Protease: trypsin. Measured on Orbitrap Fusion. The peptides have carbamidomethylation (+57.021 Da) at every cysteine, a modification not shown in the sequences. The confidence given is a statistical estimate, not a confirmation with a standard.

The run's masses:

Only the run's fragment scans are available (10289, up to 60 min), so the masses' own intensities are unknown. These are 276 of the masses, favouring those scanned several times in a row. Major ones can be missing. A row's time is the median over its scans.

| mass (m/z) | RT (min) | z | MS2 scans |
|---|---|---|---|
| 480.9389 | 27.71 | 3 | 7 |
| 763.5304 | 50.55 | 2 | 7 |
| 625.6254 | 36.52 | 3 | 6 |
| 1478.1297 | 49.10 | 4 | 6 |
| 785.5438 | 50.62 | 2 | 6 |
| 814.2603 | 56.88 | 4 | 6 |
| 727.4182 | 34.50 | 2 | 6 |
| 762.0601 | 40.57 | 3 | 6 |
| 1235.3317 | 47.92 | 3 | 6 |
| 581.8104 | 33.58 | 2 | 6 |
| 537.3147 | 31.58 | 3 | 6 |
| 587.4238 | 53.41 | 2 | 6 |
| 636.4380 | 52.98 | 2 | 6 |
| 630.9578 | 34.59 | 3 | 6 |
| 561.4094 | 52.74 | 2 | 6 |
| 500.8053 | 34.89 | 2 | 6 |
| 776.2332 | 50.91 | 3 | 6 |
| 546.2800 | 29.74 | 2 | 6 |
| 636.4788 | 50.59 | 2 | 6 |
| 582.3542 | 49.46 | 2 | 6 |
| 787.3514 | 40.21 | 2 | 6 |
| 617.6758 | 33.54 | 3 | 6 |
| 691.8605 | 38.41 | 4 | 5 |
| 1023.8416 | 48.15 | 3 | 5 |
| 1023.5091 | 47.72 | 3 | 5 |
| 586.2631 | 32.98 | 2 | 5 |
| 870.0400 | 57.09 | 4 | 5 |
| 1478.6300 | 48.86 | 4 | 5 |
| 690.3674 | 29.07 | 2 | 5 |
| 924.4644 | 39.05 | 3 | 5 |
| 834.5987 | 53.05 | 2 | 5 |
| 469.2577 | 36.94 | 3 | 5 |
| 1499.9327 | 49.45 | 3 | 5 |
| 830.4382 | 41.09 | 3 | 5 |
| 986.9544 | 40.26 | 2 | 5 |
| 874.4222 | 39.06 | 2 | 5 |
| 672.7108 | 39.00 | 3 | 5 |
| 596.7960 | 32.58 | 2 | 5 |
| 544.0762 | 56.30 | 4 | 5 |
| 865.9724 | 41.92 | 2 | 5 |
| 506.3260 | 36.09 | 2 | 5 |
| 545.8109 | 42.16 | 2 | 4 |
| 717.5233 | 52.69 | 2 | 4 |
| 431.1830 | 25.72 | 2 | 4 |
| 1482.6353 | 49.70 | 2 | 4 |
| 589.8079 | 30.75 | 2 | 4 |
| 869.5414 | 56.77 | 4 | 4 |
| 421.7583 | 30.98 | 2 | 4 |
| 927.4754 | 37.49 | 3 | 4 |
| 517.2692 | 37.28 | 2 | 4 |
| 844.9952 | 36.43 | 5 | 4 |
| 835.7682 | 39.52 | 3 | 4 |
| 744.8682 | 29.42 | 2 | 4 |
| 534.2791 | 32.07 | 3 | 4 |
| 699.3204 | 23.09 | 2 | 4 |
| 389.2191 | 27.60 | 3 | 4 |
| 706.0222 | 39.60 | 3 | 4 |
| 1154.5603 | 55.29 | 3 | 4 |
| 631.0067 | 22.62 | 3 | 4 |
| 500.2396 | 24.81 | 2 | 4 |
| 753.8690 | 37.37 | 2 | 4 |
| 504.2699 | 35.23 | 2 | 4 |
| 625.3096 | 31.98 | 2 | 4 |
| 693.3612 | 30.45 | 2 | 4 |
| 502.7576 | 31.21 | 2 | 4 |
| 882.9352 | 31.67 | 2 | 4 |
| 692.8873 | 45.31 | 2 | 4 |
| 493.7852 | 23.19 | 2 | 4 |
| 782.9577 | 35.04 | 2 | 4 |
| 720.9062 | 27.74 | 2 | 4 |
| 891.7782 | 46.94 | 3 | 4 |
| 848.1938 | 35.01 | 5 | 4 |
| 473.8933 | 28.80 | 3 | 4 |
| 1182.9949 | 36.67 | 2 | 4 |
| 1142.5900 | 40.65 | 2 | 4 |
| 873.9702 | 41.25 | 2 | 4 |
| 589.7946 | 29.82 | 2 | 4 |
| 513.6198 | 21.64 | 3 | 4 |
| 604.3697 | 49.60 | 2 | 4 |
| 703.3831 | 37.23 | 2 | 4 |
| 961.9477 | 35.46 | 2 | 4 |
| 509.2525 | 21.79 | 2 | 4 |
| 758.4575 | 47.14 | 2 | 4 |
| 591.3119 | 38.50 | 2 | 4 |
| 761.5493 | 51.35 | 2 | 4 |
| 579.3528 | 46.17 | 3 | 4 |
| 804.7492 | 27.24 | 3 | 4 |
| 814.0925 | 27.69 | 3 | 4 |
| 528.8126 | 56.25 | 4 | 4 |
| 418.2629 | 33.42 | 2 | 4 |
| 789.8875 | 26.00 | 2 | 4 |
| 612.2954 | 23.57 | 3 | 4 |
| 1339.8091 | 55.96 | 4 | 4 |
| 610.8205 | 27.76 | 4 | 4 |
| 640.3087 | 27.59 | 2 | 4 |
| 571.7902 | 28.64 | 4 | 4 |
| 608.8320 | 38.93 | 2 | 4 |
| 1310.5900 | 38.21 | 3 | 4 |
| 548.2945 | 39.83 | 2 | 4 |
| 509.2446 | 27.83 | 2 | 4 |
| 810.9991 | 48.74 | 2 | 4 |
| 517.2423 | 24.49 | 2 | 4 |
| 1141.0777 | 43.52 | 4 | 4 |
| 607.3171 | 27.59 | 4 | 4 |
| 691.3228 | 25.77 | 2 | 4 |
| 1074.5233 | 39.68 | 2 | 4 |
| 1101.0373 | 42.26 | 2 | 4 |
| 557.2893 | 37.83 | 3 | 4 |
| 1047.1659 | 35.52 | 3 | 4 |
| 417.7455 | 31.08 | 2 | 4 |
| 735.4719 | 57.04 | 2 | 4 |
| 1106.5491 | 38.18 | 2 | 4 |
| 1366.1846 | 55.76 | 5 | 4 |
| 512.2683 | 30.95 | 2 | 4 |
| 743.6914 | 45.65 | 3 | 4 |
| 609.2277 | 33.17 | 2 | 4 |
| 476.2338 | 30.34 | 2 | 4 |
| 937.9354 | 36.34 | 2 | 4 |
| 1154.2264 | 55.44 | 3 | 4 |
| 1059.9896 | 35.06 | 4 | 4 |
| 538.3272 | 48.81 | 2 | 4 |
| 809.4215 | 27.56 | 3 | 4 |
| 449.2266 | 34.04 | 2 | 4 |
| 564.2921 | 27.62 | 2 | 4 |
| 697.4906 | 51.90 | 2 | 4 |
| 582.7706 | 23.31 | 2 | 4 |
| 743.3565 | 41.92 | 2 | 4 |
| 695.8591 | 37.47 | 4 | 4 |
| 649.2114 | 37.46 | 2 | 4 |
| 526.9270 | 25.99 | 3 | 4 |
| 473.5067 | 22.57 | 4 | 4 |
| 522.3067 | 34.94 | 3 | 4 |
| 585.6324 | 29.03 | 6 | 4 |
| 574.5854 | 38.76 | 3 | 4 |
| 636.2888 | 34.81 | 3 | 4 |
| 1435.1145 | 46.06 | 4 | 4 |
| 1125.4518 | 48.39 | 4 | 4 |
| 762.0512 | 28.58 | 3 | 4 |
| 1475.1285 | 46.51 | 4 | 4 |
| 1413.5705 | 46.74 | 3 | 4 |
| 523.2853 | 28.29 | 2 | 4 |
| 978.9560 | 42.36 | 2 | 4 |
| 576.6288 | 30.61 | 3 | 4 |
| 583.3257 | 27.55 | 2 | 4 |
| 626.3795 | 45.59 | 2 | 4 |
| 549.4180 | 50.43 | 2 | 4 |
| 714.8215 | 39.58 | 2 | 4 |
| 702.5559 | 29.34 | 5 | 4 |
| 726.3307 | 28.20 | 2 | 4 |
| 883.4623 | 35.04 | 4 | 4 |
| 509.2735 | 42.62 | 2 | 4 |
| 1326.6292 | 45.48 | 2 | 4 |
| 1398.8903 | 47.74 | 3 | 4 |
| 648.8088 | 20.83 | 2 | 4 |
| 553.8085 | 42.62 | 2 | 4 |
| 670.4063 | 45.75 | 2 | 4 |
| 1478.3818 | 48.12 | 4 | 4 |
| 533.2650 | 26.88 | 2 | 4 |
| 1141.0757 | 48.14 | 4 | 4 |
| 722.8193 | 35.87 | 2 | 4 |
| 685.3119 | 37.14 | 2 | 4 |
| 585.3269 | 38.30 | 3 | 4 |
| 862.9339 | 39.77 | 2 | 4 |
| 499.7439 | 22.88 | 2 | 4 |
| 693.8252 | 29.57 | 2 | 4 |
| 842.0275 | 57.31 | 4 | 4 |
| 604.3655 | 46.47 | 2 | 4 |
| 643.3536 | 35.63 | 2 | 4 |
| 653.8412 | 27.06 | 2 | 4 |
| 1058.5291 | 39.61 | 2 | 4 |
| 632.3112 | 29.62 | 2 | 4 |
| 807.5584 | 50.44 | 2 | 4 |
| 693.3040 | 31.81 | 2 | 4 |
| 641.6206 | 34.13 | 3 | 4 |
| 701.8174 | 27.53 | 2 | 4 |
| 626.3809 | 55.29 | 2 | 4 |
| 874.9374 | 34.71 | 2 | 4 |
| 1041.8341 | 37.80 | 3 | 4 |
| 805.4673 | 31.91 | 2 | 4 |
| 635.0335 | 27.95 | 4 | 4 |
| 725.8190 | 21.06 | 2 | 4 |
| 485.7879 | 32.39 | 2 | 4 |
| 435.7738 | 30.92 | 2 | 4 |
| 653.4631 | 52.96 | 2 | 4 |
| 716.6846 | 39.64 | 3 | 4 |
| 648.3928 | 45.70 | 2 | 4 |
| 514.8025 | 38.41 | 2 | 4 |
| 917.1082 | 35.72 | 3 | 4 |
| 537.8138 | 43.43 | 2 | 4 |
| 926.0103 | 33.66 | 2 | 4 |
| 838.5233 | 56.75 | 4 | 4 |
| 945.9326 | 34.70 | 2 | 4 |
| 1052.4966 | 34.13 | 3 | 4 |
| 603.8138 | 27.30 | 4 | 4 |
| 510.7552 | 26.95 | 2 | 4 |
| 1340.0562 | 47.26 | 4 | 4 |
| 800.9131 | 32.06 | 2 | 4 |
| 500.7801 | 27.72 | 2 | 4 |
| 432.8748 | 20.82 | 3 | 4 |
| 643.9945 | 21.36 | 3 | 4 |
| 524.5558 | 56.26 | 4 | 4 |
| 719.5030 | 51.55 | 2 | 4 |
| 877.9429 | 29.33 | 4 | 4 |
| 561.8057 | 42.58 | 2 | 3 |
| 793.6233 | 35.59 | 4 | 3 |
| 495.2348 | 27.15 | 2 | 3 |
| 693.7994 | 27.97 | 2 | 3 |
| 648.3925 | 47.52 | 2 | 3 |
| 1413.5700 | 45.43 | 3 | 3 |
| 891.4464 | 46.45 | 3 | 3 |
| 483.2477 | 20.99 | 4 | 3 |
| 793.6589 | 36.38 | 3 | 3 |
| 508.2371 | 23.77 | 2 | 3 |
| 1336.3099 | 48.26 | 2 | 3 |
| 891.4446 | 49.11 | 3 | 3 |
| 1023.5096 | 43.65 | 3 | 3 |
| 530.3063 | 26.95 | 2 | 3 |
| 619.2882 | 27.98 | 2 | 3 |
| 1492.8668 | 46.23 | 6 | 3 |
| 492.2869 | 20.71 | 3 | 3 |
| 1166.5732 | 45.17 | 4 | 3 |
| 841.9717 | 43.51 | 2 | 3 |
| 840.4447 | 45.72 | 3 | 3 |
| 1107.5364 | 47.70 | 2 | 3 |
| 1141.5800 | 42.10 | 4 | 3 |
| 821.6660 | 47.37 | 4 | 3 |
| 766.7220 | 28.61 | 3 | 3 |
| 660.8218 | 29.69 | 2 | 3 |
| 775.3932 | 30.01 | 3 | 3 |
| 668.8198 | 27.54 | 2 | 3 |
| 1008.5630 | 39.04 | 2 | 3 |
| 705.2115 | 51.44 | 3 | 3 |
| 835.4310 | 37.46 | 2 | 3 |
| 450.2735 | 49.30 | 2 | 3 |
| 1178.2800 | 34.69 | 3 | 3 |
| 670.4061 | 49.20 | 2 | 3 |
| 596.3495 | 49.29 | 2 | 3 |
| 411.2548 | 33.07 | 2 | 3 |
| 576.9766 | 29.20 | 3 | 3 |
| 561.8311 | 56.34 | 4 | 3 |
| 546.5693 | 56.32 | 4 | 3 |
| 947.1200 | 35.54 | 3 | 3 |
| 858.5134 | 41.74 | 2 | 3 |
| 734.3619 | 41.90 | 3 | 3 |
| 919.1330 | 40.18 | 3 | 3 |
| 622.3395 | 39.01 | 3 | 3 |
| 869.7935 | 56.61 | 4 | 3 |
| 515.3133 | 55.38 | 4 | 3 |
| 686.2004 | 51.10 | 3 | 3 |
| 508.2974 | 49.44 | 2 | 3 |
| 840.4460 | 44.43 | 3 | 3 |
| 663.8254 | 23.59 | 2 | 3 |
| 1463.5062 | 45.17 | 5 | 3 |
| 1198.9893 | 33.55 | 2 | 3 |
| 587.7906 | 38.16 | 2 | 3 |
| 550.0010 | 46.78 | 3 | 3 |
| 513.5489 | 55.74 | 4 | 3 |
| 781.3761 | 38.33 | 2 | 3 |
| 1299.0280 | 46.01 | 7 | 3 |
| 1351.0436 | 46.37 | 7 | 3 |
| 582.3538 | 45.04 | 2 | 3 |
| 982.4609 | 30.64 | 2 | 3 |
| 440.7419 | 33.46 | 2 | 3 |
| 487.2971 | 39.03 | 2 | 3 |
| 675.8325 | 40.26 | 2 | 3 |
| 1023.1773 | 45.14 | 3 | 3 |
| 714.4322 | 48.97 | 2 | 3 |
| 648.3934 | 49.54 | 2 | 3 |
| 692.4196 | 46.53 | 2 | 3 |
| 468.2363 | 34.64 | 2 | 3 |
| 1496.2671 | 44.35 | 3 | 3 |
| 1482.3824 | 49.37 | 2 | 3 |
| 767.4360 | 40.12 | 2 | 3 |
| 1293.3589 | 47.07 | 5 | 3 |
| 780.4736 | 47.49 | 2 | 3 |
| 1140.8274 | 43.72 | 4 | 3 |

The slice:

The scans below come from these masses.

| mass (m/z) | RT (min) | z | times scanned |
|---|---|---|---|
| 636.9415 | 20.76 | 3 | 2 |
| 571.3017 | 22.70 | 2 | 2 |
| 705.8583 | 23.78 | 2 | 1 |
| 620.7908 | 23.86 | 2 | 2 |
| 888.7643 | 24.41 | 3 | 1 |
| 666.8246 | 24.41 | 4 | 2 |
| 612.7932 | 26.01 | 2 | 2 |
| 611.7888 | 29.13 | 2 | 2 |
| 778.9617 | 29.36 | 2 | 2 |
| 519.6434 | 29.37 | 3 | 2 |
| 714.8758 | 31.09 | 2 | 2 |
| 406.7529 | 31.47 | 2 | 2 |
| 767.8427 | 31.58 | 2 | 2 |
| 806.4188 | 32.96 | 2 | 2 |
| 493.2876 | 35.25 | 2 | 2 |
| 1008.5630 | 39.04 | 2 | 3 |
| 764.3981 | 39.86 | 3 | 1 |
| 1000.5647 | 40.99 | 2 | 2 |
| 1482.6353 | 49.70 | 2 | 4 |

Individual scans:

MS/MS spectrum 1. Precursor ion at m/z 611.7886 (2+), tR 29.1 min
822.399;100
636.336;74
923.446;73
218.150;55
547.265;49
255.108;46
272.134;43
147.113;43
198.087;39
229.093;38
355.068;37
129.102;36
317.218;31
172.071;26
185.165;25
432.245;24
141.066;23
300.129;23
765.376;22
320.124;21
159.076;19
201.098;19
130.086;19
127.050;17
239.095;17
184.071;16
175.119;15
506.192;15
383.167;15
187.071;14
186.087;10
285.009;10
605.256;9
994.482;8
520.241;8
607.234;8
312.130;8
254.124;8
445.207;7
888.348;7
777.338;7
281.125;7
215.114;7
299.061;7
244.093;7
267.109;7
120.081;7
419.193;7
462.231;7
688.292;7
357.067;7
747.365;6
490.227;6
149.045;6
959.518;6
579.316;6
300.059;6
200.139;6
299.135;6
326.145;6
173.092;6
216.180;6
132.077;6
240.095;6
Peaks accounted for: y1 +K 147.113 | y2 +A 218.150 | y3 +V 317.218 | y4 +D 432.245 | y5 +F 579.316 | y6 +G 636.336 | y7 +E 765.376 | y8 +G 822.399 | y9 +T 923.446 | y9++ 462.231 | y10 +A 994.482 | b3 +GGG 172.071 | b4 +G 229.093 | b5 +A 300.129 | y1-H2O 129.102 | y1-NH3 130.086 | y2-H2O 200.139 | y7-H2O 747.365 | b6-H2O 383.167 | b11-H2O 888.348 | a4 201.098 | a5 272.134 | int TG-H2O 141.066 | int TG 159.076 | int AT 173.092 | int GGA 186.087 | int GE 187.071 | int GEG 244.093 | int GFD 320.124 | int GFDV 419.193 | imm(F) 120.081
Peptide candidates:
#1 GGGGATGEGFDVAK 0.99

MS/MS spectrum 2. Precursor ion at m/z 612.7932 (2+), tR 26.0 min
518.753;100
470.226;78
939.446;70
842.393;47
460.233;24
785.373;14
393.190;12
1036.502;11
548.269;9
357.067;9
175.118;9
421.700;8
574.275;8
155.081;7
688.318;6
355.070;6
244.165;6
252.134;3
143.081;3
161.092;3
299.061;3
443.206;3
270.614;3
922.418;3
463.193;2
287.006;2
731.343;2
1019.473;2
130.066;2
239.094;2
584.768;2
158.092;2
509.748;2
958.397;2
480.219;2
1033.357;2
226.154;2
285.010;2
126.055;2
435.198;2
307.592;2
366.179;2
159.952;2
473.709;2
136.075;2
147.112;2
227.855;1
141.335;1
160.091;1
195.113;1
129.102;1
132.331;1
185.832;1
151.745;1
Peaks accounted for: y1 +R 175.118 | y4 +PGM 460.233 | y5 +N 574.275 | y6 +N 688.318 | y7 +P 785.373 | y7++ 393.190 | y8 +G 842.393 | y8++ 421.700 | y9 +P 939.446 | y9++ 470.226 | y10 +P 1036.502 | y10++ 518.753 | y1-NH3 158.092 | y4-NH3 443.206 | y9-NH3 922.418 | y10-NH3 1019.473 | a2 161.092 | int PG 155.081 | int PP 195.113 | int PPG 252.134 | int PGPN 366.179 | int PGPNN 480.219
Peptide candidates:
#1 STPPGPNNPGMR 0.99

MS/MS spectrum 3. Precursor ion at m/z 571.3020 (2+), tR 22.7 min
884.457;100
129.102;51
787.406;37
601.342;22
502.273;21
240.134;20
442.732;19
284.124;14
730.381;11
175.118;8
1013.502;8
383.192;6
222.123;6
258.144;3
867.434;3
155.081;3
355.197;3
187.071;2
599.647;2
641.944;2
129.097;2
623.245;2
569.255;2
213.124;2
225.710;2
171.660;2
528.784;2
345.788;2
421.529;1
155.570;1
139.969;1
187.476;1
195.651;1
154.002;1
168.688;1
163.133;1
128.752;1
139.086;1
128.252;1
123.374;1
Peaks accounted for: y1 +R 175.118 | y5 502.273 | y6 +V 601.342 | y7 +E 730.381 | y8 +G 787.406 | y9 +P 884.457 | y9++ 442.732 | y10 +E 1013.502 | b2 +KE 258.144 | b3 +P 355.197 | y9-NH3 867.434 | b2-H2O 240.134 | int PG 155.081 | int GE 187.071 | int EPG 284.124 | int PGEV 383.192
Peptide candidates:
#1 KEPGEVGQAAR 0.99

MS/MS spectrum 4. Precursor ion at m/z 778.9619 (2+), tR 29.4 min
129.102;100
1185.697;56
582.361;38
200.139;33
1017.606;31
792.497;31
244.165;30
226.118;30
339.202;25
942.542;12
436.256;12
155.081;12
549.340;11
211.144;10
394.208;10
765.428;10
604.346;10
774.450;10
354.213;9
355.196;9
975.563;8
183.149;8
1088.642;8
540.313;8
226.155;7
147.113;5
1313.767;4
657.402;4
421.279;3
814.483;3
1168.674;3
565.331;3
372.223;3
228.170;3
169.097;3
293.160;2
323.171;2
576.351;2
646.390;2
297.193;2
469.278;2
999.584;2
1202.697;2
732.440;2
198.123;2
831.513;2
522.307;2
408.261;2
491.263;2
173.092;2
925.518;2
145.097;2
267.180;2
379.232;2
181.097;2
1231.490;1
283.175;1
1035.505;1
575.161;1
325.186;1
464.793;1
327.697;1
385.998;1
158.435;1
Peaks accounted for: y1 +K 147.113 | y2 +P 244.165 | y5 +PLQ 582.361 | y7 +PL 792.497 | y9 +PQ 1017.606 | y10 +A 1088.642 | y12++ +KP 657.402 | b2 +AT 173.092 | b4 +AK 372.223 | b5 +P 469.278 | b6 +A 540.313 | b8 +PQ 765.428 | b10 +PL 975.563 | b12 +PL 1185.697 | b13 +Q 1313.767 | y1-H2O 129.102 | y2-H2O 226.155 | y5-NH3 565.331 | b2-H2O 155.081 | b3-H2O 226.118 | b4-H2O 354.213 | b4-NH3 355.196 | b6-H2O 522.307 | b12-NH3 1168.674 | a2 145.097 | int PA 169.097 | int PL-CO 183.149 | int AK 200.139 | int PL 211.144 | int AKP 297.193 | int PQP 323.171 | int QPL 339.202 | int PAPQ 394.208 | int PLPL 421.279 | int PQPL 436.256 | int PAPQP 491.263 | int PLPLQ 549.340 | int PAPQPL 604.346 | int PQPLPL 646.390
Peptide candidates:
#1 ATAKPAPQPLPLQPK 0.99

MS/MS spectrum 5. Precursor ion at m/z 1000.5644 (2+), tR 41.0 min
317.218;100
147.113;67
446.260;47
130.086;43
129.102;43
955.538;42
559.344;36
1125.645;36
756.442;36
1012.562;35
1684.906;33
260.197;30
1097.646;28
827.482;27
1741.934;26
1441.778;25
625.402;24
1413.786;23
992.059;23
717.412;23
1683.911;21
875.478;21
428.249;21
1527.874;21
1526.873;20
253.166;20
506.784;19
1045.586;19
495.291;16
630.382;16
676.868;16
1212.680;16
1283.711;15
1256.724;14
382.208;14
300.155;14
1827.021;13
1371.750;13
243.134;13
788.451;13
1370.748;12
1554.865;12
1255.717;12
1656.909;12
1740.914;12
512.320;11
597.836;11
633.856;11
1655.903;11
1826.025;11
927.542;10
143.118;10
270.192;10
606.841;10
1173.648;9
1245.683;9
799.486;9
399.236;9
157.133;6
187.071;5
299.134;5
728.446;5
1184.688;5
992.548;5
Peaks accounted for: y1 +K 147.113 | y2 +L 260.197 | y3 +G 317.218 | y4 +E 446.260 | y5 +L 559.344 | y6 +A 630.382 | y7 +S 717.412 | y8 +A 788.451 | y9 +S 875.478 | y11 +GL 1045.586 | y12 +Q 1173.648 | b2 +LR 270.192 | b3 +E 399.236 | b4 +L 512.320 | b5 +L 625.402 | b6 +M 756.442 | b7 +A 827.482 | b8 +Q 955.538 | b9 +G 1012.562 | b9++ 506.784 | b10 +L 1125.645 | b11 +S 1212.680 | b11++ 606.841 | b12 +A 1283.711 | b13 +S 1370.748 | b14 +A 1441.778 | b15 +L 1554.865 | b16 +E 1683.911 | b17 +G 1740.914 | y1-H2O 129.102 | y1-NH3 130.086 | y4-H2O 428.249 | b2-NH3 253.166 | b3-NH3 382.208 | b4-NH3 495.291 | b11-H2O++ 597.836 | b13-H2O++ 676.868 | a6 728.446 | a7 799.486 | a8 927.542 | a10 1097.646 | a11 1184.688 | a12 1255.717 | a14 1413.786 | a15 1526.873 | a16 1655.903 | p-NH3++ 992.059 | int EG 187.071 | int EL 243.134 | int LEG 300.155 | a12 13C 1256.724 | b13 13C 1371.750 | a15 13C 1527.874 | a16 13C 1656.909 | b16 13C 1684.906
Peptide candidates:
#1 LRELLMAQGLSASALEGLK 0.99

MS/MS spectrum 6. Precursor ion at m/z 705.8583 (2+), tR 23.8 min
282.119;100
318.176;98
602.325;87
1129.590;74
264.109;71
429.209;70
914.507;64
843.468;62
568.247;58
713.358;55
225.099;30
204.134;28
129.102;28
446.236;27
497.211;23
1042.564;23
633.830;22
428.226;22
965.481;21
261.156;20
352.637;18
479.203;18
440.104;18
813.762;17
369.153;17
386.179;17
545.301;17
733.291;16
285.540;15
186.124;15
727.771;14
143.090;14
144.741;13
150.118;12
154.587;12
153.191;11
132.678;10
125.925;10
Peaks accounted for: y2 +GK 204.134 | y3 +G 261.156 | y4 +G 318.176 | y5 +Q 446.236 | y6 +V 545.301 | y7 +G 602.325 | y9 +LQ 843.468 | y10 +A 914.507 | y11 +Q 1042.564 | y12 +S 1129.590 | y13++ +H 633.830 | b3 +SGH 282.119 | b4 +S 369.153 | b5 +Q 497.211 | b6 +A 568.247 | b10 965.481 | y1-H2O 129.102 | y2-H2O 186.124 | y5-NH3 429.209 | y8-NH3 713.358 | b3-H2O 264.109 | b5-H2O 479.203 | int HS 225.099
Peptide candidates:
#1 SGHSQALQGVQGGGK 0.99

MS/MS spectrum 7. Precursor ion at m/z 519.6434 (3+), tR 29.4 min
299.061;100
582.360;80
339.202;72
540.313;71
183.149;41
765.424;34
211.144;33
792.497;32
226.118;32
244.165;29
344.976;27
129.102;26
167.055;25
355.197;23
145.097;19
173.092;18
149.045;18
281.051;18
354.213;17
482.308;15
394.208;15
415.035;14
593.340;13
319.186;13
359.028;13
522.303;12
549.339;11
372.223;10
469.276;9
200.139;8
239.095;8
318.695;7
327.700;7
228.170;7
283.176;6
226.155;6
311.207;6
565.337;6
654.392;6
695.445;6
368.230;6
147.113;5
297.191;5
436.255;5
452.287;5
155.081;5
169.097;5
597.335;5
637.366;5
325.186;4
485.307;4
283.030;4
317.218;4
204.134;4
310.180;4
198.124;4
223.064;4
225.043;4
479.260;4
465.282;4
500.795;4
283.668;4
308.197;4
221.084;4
Same neutral mass as scan 4, in a different charge state and at about the same time. The peaks in common include scan 4's b4, b5, b6, b8, y1, y2, y5 and y7.
Peaks accounted for: y1 +K 147.113 | y2 +P 244.165 | y4 +LQ 485.307 | y5 +P 582.360 | y6 +L 695.445 | y7 +P 792.497 | b2 +AT 173.092 | b4 +AK 372.223 | b5 +P 469.276 | b6 +A 540.313 | b7 +P 637.366 | b7++ 319.186 | b8 +Q 765.424 | y1-H2O 129.102 | y2-H2O 226.155 | y5-NH3 565.337 | y9-NH3++ 500.795 | b2-H2O 155.081 | b3-H2O 226.118 | b4-H2O 354.213 | b4-NH3 355.197 | b6-H2O 522.303 | b7-H2O++ 310.180 | a2 145.097 | int PA 169.097 | int PL-CO 183.149 | int AK 200.139 | int PL 211.144 | int AKP 297.191 | int PLP 308.197 | int QPL 339.202 | int AKPA 368.230 | int PAPQ 394.208 | int PQPL 436.255 | int LPLQ 452.287 | int PLPLQ 549.339
Peptide candidates:
#1 ATAKPAPQPLPLQPK 0.99

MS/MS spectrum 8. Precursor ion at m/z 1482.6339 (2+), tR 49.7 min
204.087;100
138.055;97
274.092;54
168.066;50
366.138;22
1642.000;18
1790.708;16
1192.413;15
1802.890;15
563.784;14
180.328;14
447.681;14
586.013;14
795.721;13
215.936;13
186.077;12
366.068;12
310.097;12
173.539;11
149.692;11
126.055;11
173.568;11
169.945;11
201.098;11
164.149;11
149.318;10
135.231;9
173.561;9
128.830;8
Peaks accounted for: none made
Peptide candidates: no peptide assigned

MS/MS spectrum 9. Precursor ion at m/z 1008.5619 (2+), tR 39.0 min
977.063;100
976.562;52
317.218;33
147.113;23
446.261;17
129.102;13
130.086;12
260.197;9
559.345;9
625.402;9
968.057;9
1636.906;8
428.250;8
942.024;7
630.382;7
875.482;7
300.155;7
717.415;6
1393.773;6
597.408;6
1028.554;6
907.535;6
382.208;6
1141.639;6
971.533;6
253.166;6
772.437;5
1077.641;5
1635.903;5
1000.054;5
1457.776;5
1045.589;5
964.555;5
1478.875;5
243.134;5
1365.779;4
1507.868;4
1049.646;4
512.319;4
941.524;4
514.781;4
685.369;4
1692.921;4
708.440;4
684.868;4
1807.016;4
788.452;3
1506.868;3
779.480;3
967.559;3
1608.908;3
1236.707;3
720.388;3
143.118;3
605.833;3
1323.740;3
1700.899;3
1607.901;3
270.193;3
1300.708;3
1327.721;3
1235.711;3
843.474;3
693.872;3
Relative to scan 5, the neutral mass is about 16.00 Da heavier. Shared peaks include that scan's y3, y4, y5, y6, y7, y8, y9 and y11. Shifted by that mass, divided by the ion's charge: scan 5's b6 to 772.437, b7 to 843.474, b8 to 971.533, b9 to 1028.554, b9++ to 514.781.
Peaks accounted for: y1 +K 147.113 | y2 +L 260.197 | y3 +G 317.218 | y4 +E 446.261 | y5 +L 559.345 | y6 +A 630.382 | y7 +S 717.415 | y8 +A 788.452 | y9 +S 875.482 | y11 +GL 1045.589 | b2 +LR 270.193 | b4 +EL 512.319 | b5 +L 625.402 | b6 +M[Oxidation] 772.437 | b7 +A 843.474 | b8 +Q 971.533 | b9 +G 1028.554 | b9++ 514.781 | b10 +L 1141.639 | b13++ +SAS 693.872 | b14 +A 1457.776 | y1-H2O 129.102 | y1-NH3 130.086 | y4-H2O 428.250 | y14-CH4SO 1327.721 | b2-NH3 253.166 | b3-NH3 382.208 | b6-CH4SO 708.440 | b7-CH4SO 779.480 | b8-CH4SO 907.535 | b9-CH4SO 964.555 | b10-CH4SO 1077.641 | b11-H2O++ 605.833 | b12-CH4SO 1235.711 | b13-H2O++ 684.868 | b14-CH4SO 1393.773 | b14-H2O++ 720.388 | b15-CH4SO 1506.868 | b16-CH4SO 1635.903 | b17-CH4SO 1692.921 | a5 597.408 | p-CH4SO++ 976.562 | p-NH3++ 1000.054 | int EL 243.134 | int LEG 300.155 | b13-H2O++ 13C 685.369 | p-CH4SO++ 13C 977.063 | b12-CH4SO 13C 1236.707 | b15-CH4SO 13C 1507.868 | b16-CH4SO 13C 1636.906
Peptide candidates:
#1 LRELLM[Oxidation]AQGLSASALEGLK 0.99

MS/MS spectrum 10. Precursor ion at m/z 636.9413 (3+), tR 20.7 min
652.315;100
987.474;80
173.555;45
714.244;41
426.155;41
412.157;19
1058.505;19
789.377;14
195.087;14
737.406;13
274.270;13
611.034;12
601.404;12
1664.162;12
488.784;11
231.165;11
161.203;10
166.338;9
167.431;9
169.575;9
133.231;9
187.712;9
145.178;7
Peaks accounted for: y6 652.315 | y7 +H 789.377 | y9 +PT 987.474 | y10 +A 1058.505 | b2 +HG 195.087 | b4 +CA 426.155 | b7 +CGA 714.244
Peptide candidates:
#1 HGCACGAHAPTHPEHGGR 0.90

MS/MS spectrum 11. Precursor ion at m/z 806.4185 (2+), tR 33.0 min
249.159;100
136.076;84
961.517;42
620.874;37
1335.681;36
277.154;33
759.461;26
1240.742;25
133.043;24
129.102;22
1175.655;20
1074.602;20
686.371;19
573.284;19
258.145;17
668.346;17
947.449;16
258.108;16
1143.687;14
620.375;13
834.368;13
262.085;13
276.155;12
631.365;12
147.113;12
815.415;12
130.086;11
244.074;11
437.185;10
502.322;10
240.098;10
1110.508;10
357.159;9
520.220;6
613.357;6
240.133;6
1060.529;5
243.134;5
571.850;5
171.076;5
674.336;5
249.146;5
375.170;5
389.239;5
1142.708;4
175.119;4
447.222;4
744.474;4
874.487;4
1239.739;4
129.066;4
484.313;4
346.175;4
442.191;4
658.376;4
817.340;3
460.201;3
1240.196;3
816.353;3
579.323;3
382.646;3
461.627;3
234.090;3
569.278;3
Peaks accounted for: y1 +K 147.113 | y2 +E 276.155 | y3 +L 389.239 | y4 +L 502.322 | y5 +E 631.365 | y6 +K 759.461 | y7 +D 874.487 | y8 +S 961.517 | y9 +I 1074.602 | y10 +T 1175.655 | y11 +C 1335.681 | y11++ 668.346 | b2 +YI 277.154 | b3 +C 437.185 | b9 1110.508 | y1-H2O 129.102 | y1-NH3 130.086 | y2-H2O 258.145 | y4-H2O 484.313 | y5-H2O 613.357 | y10-H2O++ 579.323 | b4-H2O 520.220 | a2 249.159 | int CT-CO 234.090 | int EL 243.134 | int CT-H2O 244.074 | int CT 262.085 | int ICT-H2O 357.159 | int ICT 375.170 | int SDKE 460.201 | imm(C(cam)) 133.043 | imm(Y) 136.076
Peptide candidates:
#1 YICTISDKELLEK 0.99

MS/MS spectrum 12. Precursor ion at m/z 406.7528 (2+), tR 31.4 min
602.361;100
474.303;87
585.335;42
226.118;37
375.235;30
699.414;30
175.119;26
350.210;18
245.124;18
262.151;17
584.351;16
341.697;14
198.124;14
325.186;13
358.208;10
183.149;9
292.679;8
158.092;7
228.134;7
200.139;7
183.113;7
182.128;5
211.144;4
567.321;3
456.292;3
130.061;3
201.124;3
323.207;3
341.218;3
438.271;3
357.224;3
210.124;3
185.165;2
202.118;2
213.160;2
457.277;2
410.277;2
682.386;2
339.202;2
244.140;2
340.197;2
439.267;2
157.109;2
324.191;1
Peaks accounted for: y1 +R 175.119 | y2 +S 262.151 | y3 +L 375.235 | y4 +V 474.303 | y5 +Q 602.361 | y6 +P 699.414 | y6++ 350.210 | b2 +LP 211.144 | b3 +Q 339.202 | b4 +V 438.271 | y1-H2O 157.109 | y1-NH3 158.092 | y2-H2O 244.140 | y2-NH3 245.124 | y3-H2O 357.224 | y3-NH3 358.208 | y4-H2O 456.292 | y4-NH3 457.277 | y5-H2O 584.351 | y5-NH3 585.335 | y5-H2O++ 292.679 | y6-NH3 682.386 | y6-NH3++ 341.697 | a2 183.149 | a4 410.277 | int LS-H2O 183.113 | int VL-CO 185.165 | int PQ-CO 198.124 | int QV-CO 200.139 | int LS 201.124 | int VL 213.160 | int PQ 226.118 | int QV 228.134 | int PQV 325.186 | int QVL 341.218
Peptide candidates:
#1 LPQVLSR 0.99

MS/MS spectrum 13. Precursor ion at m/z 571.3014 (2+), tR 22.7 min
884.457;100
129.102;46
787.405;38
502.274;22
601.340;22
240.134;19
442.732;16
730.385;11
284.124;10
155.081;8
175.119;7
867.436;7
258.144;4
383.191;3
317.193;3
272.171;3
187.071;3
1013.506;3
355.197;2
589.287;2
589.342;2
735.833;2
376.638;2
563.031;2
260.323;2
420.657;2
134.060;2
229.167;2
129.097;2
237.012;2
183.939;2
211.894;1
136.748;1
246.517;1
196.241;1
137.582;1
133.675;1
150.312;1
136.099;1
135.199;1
The same precursor as scan 3 and at about the same time. The peaks in common include scan 3's y1, y5, y6, y7, y8, y9, y9++ and y10.
Peaks accounted for: y1 +R 175.119 | y3 +AA 317.193 | y5 +GQ 502.274 | y6 +V 601.340 | y7 +E 730.385 | y8 +G 787.405 | y9 +P 884.457 | y9++ 442.732 | y10 +E 1013.506 | b2 +KE 258.144 | b3 +P 355.197 | y9-NH3 867.436 | b2-H2O 240.134 | int PG 155.081 | int GE 187.071 | int EPG 284.124 | int PGEV 383.191
Peptide candidates:
#1 KEPGEVGQAAR 0.99

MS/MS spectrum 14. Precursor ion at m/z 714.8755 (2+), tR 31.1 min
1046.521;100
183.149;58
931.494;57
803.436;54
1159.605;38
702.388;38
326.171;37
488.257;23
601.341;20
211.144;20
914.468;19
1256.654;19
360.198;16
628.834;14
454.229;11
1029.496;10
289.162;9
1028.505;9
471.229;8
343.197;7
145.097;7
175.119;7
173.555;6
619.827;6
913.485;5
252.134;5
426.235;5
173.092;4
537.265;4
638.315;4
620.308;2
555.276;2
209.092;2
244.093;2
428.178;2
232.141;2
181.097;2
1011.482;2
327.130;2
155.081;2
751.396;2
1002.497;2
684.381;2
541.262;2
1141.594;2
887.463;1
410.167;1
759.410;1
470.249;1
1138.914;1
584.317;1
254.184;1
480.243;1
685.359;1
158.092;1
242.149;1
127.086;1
Peaks accounted for: y1 +R 175.119 | y2 +G 232.141 | y3 +G 289.162 | y4 +A 360.198 | y5 +Q 488.257 | y6 +I 601.341 | y7 +T 702.388 | y8 +T 803.436 | y9 +Q 931.494 | y10 +D 1046.521 | y11 +L 1159.605 | y12 +P 1256.654 | y12++ 628.834 | b2 +AT 173.092 | y1-NH3 158.092 | y5-NH3 471.229 | y6-NH3 584.317 | y7-H2O 684.381 | y7-NH3 685.359 | y9-H2O 913.485 | y9-NH3 914.468 | y10-H2O 1028.505 | y10-NH3 1029.496 | y11-H2O 1141.594 | y12-H2O++ 619.827 | b2-H2O 155.081 | b3-H2O 252.134 | b5-H2O 480.243 | a2 145.097 | a3 242.149 | int PL-CO 183.149 | int PL 211.144 | int DQ 244.093 | int PLD 326.171 | int TIQ 343.197 | int PLDQ 454.229 | int PLDQT 555.276
Peptide candidates:
#1 ATPLDQTTIQAGGR 0.99

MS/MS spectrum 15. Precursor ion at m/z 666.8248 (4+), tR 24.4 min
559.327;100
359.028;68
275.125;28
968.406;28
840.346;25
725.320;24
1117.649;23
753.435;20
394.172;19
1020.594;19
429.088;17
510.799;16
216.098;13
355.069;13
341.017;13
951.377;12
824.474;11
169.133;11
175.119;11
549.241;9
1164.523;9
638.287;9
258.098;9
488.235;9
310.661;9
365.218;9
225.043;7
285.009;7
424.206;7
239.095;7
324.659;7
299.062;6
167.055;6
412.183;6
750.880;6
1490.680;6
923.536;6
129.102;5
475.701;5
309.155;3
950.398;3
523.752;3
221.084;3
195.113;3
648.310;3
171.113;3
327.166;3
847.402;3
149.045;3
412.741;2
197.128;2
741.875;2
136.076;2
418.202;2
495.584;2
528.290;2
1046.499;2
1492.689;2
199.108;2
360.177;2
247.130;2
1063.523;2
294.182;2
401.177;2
Peaks accounted for: y1 +R 175.119 | y3 +QD 418.202 | y5 +GY 638.287 | y6 +S 725.320 | y7 +D 840.346 | y8 +Q 968.406 | y10 +PV 1164.523 | y13 +PTQ 1490.680 | b2 +HH 275.125 | b3 +H 412.183 | b4 +H 549.241 | b5 +V 648.310 | b5++ 324.659 | b6++ +A 360.177 | b8 +GA 847.402 | b8++ 424.206 | b9++ +Q 488.235 | b10 +A 1046.499 | b10++ 523.752 | b14++ 750.880 | y3-NH3 401.177 | y8-H2O 950.398 | y8-NH3 951.377 | y8-H2O++ 475.701 | b3-H2O 394.172 | b14-H2O++ 741.875 | a2 247.130 | int PTQ-H2O 309.155 | int PTQ 327.166 | imm(Y) 136.076
Peptide candidates:
#1 HHHHVAGAQAKPTQPVQDSGYQDR 0.99
Probable co-eluting peptide: SQPPVAPKPQGAR, 2+, precursor 666.87. Ions: b2 216.098 | y5 528.290 | y7 753.435 | y8 824.474 | y9 923.536 | y10 1020.594 | y11 1117.649

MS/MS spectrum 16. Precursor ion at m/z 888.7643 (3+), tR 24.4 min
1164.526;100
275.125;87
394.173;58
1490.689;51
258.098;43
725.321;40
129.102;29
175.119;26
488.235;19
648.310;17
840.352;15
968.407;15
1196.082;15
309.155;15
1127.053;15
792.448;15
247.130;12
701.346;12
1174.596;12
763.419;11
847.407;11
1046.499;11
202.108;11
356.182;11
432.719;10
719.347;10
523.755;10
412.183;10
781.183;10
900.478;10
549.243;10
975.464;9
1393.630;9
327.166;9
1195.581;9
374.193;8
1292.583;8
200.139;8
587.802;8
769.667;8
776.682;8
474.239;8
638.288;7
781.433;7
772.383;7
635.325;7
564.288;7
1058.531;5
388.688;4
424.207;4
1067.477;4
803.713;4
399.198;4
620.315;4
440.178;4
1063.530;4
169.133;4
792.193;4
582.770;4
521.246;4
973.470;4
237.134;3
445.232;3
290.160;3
Same neutral mass as scan 15, at another charge and at about the same time. The peaks in common include scan 15's b10++, y1, y5, y6, y7, y8, y10 and y13.
Peaks accounted for: y1 +R 175.119 | y5 638.288 | y6 +S 725.321 | y7 +D 840.352 | y8 +Q 968.407 | y9 +V 1067.477 | y10 +P 1164.526 | y10++ 582.770 | y11 +Q 1292.583 | y12 +T 1393.630 | y13 +P 1490.689 | y18++ 973.470 | y20++ +VA 1058.531 | y21++ +H 1127.053 | y22++ +H 1195.581 | b2 +HH 275.125 | b3 +H 412.183 | b4 +H 549.243 | b5 +V 648.310 | b6 +A 719.347 | b7++ +G 388.688 | b8 +A 847.407 | b8++ 424.207 | b9 +Q 975.464 | b9++ 488.235 | b10 +A 1046.499 | b10++ 523.755 | b11 +K 1174.596 | b11++ 587.802 | b3-H2O 394.173 | a2 247.130 | a4 521.246 | a5 620.315 | int AK 200.139 | int HV 237.134 | int PTQ-H2O 309.155 | int PTQ 327.166 | int HHV 374.193 | int HHVA 445.232 | y22++ 13C 1196.082
Peptide candidates:
#1 HHHHVAGAQAKPTQPVQDSGYQDR 0.99

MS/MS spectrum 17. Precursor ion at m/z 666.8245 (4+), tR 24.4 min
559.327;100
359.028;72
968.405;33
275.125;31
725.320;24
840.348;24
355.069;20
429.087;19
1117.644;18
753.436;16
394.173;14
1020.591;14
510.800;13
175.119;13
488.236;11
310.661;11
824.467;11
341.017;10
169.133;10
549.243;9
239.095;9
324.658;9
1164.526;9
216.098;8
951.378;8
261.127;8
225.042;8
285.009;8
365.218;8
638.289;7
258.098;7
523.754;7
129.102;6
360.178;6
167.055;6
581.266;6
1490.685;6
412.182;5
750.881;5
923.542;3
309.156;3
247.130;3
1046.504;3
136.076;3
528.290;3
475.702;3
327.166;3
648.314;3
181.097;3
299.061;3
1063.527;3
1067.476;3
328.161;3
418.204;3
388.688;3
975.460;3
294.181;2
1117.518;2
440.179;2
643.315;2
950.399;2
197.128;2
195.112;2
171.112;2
The same precursor as scan 15 and at about the same time. Recurring here: that scan's y1, y3, y5, y6, y7, y8, y10 and y13.
Peaks accounted for: y1 +R 175.119 | y3 +QD 418.204 | y4 +Y 581.266 | y5 +G 638.289 | y6 +S 725.320 | y7 +D 840.348 | y8 +Q 968.405 | y9 +V 1067.476 | y10 +P 1164.526 | y13 +PTQ 1490.685 | b2 +HH 275.125 | b3 +H 412.182 | b4 +H 549.243 | b5 +V 648.314 | b5++ 324.658 | b6++ +A 360.178 | b7++ +G 388.688 | b9 +AQ 975.460 | b9++ 488.236 | b10 +A 1046.504 | b10++ 523.754 | b14++ 750.881 | y8-H2O 950.399 | y8-NH3 951.378 | y8-H2O++ 475.702 | b3-H2O 394.173 | a2 247.130 | int PTQ-H2O 309.156 | int PTQ 327.166 | int AGAQ 328.161 | imm(Y) 136.076
Peptide candidates:
#1 HHHHVAGAQAKPTQPVQDSGYQDR 0.99
Probable co-eluting peptide: SQPPVAPKPQGAR, 2+, precursor 666.87. Ions: b2 216.098 | y5 528.290 | y7 753.436 | y8 824.467 | y9 923.542 | y10 1020.591 | y11 1117.644

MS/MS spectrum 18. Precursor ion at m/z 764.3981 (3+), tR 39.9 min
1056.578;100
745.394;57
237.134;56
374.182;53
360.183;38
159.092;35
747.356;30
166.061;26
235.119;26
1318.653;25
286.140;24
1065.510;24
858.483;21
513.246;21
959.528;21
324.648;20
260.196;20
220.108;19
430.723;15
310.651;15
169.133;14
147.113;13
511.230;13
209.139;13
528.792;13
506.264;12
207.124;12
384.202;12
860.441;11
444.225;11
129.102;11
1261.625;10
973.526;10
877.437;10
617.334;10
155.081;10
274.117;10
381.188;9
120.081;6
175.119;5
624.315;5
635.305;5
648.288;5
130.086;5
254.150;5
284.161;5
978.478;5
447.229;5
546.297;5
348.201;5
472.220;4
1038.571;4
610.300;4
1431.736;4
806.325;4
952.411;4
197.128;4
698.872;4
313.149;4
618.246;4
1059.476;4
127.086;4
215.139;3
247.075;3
Peaks accounted for: y1 +K 147.113 | y2 +I 260.196 | y4 +MD 506.264 | y5 +E 635.305 | y7 +LE 877.437 | y8 +T 978.478 | y9 +S 1065.510 | y11 +PV 1261.625 | y12 +G 1318.653 | y13 +I 1431.736 | b2 +VH 237.134 | b3 +F 384.202 | b4 +E 513.246 | b5 +P 610.300 | b6 +H 747.356 | b6++ 374.182 | b7 +L 860.441 | b7++ 430.723 | b8 +I 973.526 | y1-H2O 129.102 | y1-NH3 130.086 | b13-H2O++ 698.872 | a2 209.139 | int GPV 254.150 | int PVS 284.161 | int PHL 348.201 | int HFEP 511.230 | imm(F) 120.081
Peptide candidates:
#1 VHFEPHLIGPVSTLEEMDIK 0.99

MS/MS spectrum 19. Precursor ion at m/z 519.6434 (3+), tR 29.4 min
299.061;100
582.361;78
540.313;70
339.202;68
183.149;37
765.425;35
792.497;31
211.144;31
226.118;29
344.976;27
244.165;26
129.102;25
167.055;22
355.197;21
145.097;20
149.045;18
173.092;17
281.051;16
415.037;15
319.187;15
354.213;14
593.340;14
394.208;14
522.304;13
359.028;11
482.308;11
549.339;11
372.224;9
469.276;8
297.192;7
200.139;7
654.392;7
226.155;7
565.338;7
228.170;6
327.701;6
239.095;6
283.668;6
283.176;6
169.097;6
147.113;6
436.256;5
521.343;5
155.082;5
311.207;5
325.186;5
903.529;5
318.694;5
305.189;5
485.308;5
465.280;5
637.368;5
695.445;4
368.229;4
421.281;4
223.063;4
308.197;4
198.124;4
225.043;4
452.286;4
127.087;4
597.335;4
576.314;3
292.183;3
Same precursor as scan 7 and at about the same time. Shared peaks include that scan's b7++, b8, y1, y2, y4, y5, y6 and y7.
Peaks accounted for: y1 +K 147.113 | y2 +P 244.165 | y4 +LQ 485.308 | y5 +P 582.361 | y6 +L 695.445 | y7 +P 792.497 | b2 +AT 173.092 | b4 +AK 372.224 | b5 +P 469.276 | b6 +A 540.313 | b7 +P 637.368 | b7++ 319.187 | b8 +Q 765.425 | y1-H2O 129.102 | y2-H2O 226.155 | y5-NH3 565.338 | y8-NH3 903.529 | b2-H2O 155.082 | b3-H2O 226.118 | b4-H2O 354.213 | b4-NH3 355.197 | b6-H2O 522.304 | a2 145.097 | int PA 169.097 | int PL-CO 183.149 | int AK 200.139 | int PL 211.144 | int AKP 297.192 | int PLP 308.197 | int QPL 339.202 | int AKPA 368.229 | int PAPQ 394.208 | int PLPL 421.281 | int PQPL 436.256 | int LPLQ 452.286 | int PLPLQ 549.339
Peptide candidates:
#1 ATAKPAPQPLPLQPK 0.99

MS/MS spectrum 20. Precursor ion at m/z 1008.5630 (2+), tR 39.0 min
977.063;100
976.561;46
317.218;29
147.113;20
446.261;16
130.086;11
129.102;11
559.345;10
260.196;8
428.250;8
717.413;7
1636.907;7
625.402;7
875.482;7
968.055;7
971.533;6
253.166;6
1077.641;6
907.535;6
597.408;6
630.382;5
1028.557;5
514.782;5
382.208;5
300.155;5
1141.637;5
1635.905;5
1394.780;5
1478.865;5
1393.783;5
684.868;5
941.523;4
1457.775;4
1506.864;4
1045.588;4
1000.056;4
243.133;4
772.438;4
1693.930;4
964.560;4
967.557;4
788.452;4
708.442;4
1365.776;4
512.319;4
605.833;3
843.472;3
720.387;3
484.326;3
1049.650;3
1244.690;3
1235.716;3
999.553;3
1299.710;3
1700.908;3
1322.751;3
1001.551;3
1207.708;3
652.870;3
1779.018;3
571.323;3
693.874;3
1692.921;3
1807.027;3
Same precursor as scan 9 and at about the same time. Shared peaks include scan 9's y3, y4, y5, y6, y7, y8, y9 and y11.
Peaks accounted for: y1 +K 147.113 | y2 +L 260.196 | y3 +G 317.218 | y4 +E 446.261 | y5 +L 559.345 | y6 +A 630.382 | y7 +S 717.413 | y8 +A 788.452 | y9 +S 875.482 | y11 +GL 1045.588 | y13 +AQ 1244.690 | b4 512.319 | b5 +L 625.402 | b6 +M[Oxidation] 772.438 | b7 +A 843.472 | b8 +Q 971.533 | b9 +G 1028.557 | b9++ 514.782 | b10 +L 1141.637 | b10++ 571.323 | b12 +SA 1299.710 | b13++ +S 693.874 | b14 +A 1457.775 | y1-H2O 129.102 | y1-NH3 130.086 | y4-H2O 428.250 | b2-NH3 253.166 | b3-NH3 382.208 | b6-CH4SO 708.442 | b8-CH4SO 907.535 | b9-CH4SO 964.560 | b10-CH4SO 1077.641 | b11-H2O++ 605.833 | b12-CH4SO 1235.716 | b13-H2O++ 684.868 | b14-CH4SO 1393.783 | b14-H2O++ 720.387 | b15-CH4SO 1506.864 | b16-CH4SO 1635.905 | b17-CH4SO 1692.921 | a4 484.326 | a5 597.408 | p-CH4SO++ 976.561 | p-H2O++ 999.553 | p-NH3++ 1000.056 | int EL 243.133 | int LEG 300.155 | p-CH4SO++ 13C 977.063 | b14-CH4SO 13C 1394.780 | b16-CH4SO 13C 1636.907 | b17-CH4SO 13C 1693.930
Peptide candidates:
#1 LRELLM[Oxidation]AQGLSASALEGLK 0.99

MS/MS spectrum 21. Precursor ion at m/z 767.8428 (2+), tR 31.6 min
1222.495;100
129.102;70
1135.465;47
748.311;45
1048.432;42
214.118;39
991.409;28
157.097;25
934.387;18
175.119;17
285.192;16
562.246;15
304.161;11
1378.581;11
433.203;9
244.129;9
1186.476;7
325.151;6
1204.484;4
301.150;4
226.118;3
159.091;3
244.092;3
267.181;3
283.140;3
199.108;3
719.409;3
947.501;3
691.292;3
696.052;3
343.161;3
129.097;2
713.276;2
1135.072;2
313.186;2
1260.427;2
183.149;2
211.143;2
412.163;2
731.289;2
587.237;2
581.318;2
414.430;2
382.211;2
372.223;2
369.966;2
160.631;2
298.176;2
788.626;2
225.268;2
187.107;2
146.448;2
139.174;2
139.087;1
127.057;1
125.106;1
Peaks accounted for: y1 +R 175.119 | y2 +E 304.161 | y3 +E 433.203 | y4 +E 562.246 | y5 +E 691.292 | y6 +G 748.311 | y7 +W 934.387 | y8 +G 991.409 | y9 +G 1048.432 | y10 +S 1135.465 | y11 +S 1222.495 | y13 +GV 1378.581 | b2 +GV 157.097 | b3 +G 214.118 | b4 +V 313.186 | y6-NH3 731.289 | y11-H2O 1204.484 | b2-H2O 139.087 | b5-H2O 382.211 | a2 129.102 | a4 285.192 | int VS 187.107 | int GVS-H2O 226.118 | int GVS 244.129 | imm(W) 159.091
Peptide candidates:
#1 GVGVSSGGWGEEEER 0.99

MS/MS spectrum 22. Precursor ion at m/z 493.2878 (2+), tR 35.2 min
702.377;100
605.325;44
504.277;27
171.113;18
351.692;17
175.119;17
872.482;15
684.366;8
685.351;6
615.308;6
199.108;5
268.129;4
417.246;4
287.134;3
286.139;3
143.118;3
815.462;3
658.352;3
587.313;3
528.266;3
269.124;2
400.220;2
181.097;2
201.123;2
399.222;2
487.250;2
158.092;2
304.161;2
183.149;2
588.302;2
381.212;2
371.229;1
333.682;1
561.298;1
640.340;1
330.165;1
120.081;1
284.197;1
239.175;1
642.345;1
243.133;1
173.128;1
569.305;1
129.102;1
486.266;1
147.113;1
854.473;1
Peaks accounted for: y1 +R 175.119 | y2 +E 304.161 | y3 +L 417.246 | y4 +S 504.277 | y5 +T 605.325 | y6 +P 702.377 | y6++ 351.692 | y7 +L 815.462 | y8 +G 872.482 | b2 +LG 171.113 | b3 +L 284.197 | y1-NH3 158.092 | y2-NH3 287.134 | y3-NH3 400.220 | y4-H2O 486.266 | y4-NH3 487.250 | y5-H2O 587.313 | y5-NH3 588.302 | y6-H2O 684.366 | y6-NH3 685.351 | y8-H2O 854.473 | a2 143.118 | int SL-CO 173.128 | int PT-H2O 181.097 | int PT 199.108 | int SL 201.123 | int LE 243.133 | int PTS-H2O 268.129 | int PTS 286.139 | int SLE 330.165 | int LPTS 399.222 | int PTSLE 528.266
Peptide candidates:
#1 LGLPTSLER 0.99

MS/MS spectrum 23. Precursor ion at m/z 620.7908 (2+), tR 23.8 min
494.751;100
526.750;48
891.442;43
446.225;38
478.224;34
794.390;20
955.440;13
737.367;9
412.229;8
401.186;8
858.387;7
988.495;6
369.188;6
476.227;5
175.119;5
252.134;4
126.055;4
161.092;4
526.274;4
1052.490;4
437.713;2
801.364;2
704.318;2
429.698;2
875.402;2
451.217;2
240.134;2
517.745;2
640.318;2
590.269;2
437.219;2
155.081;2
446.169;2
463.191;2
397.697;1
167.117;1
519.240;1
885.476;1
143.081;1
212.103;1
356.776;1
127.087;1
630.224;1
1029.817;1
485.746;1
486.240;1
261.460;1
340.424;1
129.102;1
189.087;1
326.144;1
Compared with scan 2, the neutral mass is about 16.00 Da heavier. Recurring here: scan 2's y1. Shifted by that mass, divided by the ion's charge: scan 2's y4 to 476.227, y5 to 590.269, y6 to 704.318, y7 to 801.364, y7++ to 401.186.
Peaks accounted for: y1 +R 175.119 | y4 +PGM[Oxidation] 476.227 | y5 +N 590.269 | y6 +N 704.318 | y7 +P 801.364 | y7++ 401.186 | y8 +G 858.387 | y8++ 429.698 | y9 +P 955.440 | y9++ 478.224 | y10 +P 1052.490 | y10++ 526.750 | b2 +ST 189.087 | y4-CH4SO 412.229 | y5-CH4SO 526.274 | y6-CH4SO 640.318 | y7-CH4SO 737.367 | y7-CH4SO++ 369.188 | y8-CH4SO 794.390 | y8-CH4SO++ 397.697 | y9-CH4SO 891.442 | y9-CH4SO++ 446.225 | y10-CH4SO 988.495 | y10-CH4SO++ 494.751 | a2 161.092 | int PPG 252.134 | int PNN 326.144
Peptide candidates:
#1 STPPGPNNPGM[Oxidation]R 0.98

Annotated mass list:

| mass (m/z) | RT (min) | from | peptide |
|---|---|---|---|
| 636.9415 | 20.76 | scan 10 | HGCACGAHAPTHPEHGGR |
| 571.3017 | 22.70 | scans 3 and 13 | KEPGEVGQAAR |
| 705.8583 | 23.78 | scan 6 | SGHSQALQGVQGGGK |
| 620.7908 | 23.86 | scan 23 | STPPGPNNPGM[Oxidation]R |
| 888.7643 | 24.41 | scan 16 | HHHHVAGAQAKPTQPVQDSGYQDR |
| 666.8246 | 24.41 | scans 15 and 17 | HHHHVAGAQAKPTQPVQDSGYQDR |
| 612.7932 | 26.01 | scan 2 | STPPGPNNPGMR |
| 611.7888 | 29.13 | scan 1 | GGGGATGEGFDVAK |
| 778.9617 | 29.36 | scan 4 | ATAKPAPQPLPLQPK |
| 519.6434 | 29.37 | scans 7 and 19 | ATAKPAPQPLPLQPK |
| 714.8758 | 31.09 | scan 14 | ATPLDQTTIQAGGR |
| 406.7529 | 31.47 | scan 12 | LPQVLSR |
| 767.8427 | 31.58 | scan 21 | GVGVSSGGWGEEEER |
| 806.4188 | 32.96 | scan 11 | YICTISDKELLEK |
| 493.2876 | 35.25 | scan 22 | LGLPTSLER |
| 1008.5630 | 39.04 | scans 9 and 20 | LRELLM[Oxidation]AQGLSASALEGLK |
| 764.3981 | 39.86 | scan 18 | VHFEPHLIGPVSTLEEMDIK |
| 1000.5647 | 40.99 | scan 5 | LRELLMAQGLSASALEGLK |
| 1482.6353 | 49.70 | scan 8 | unknown |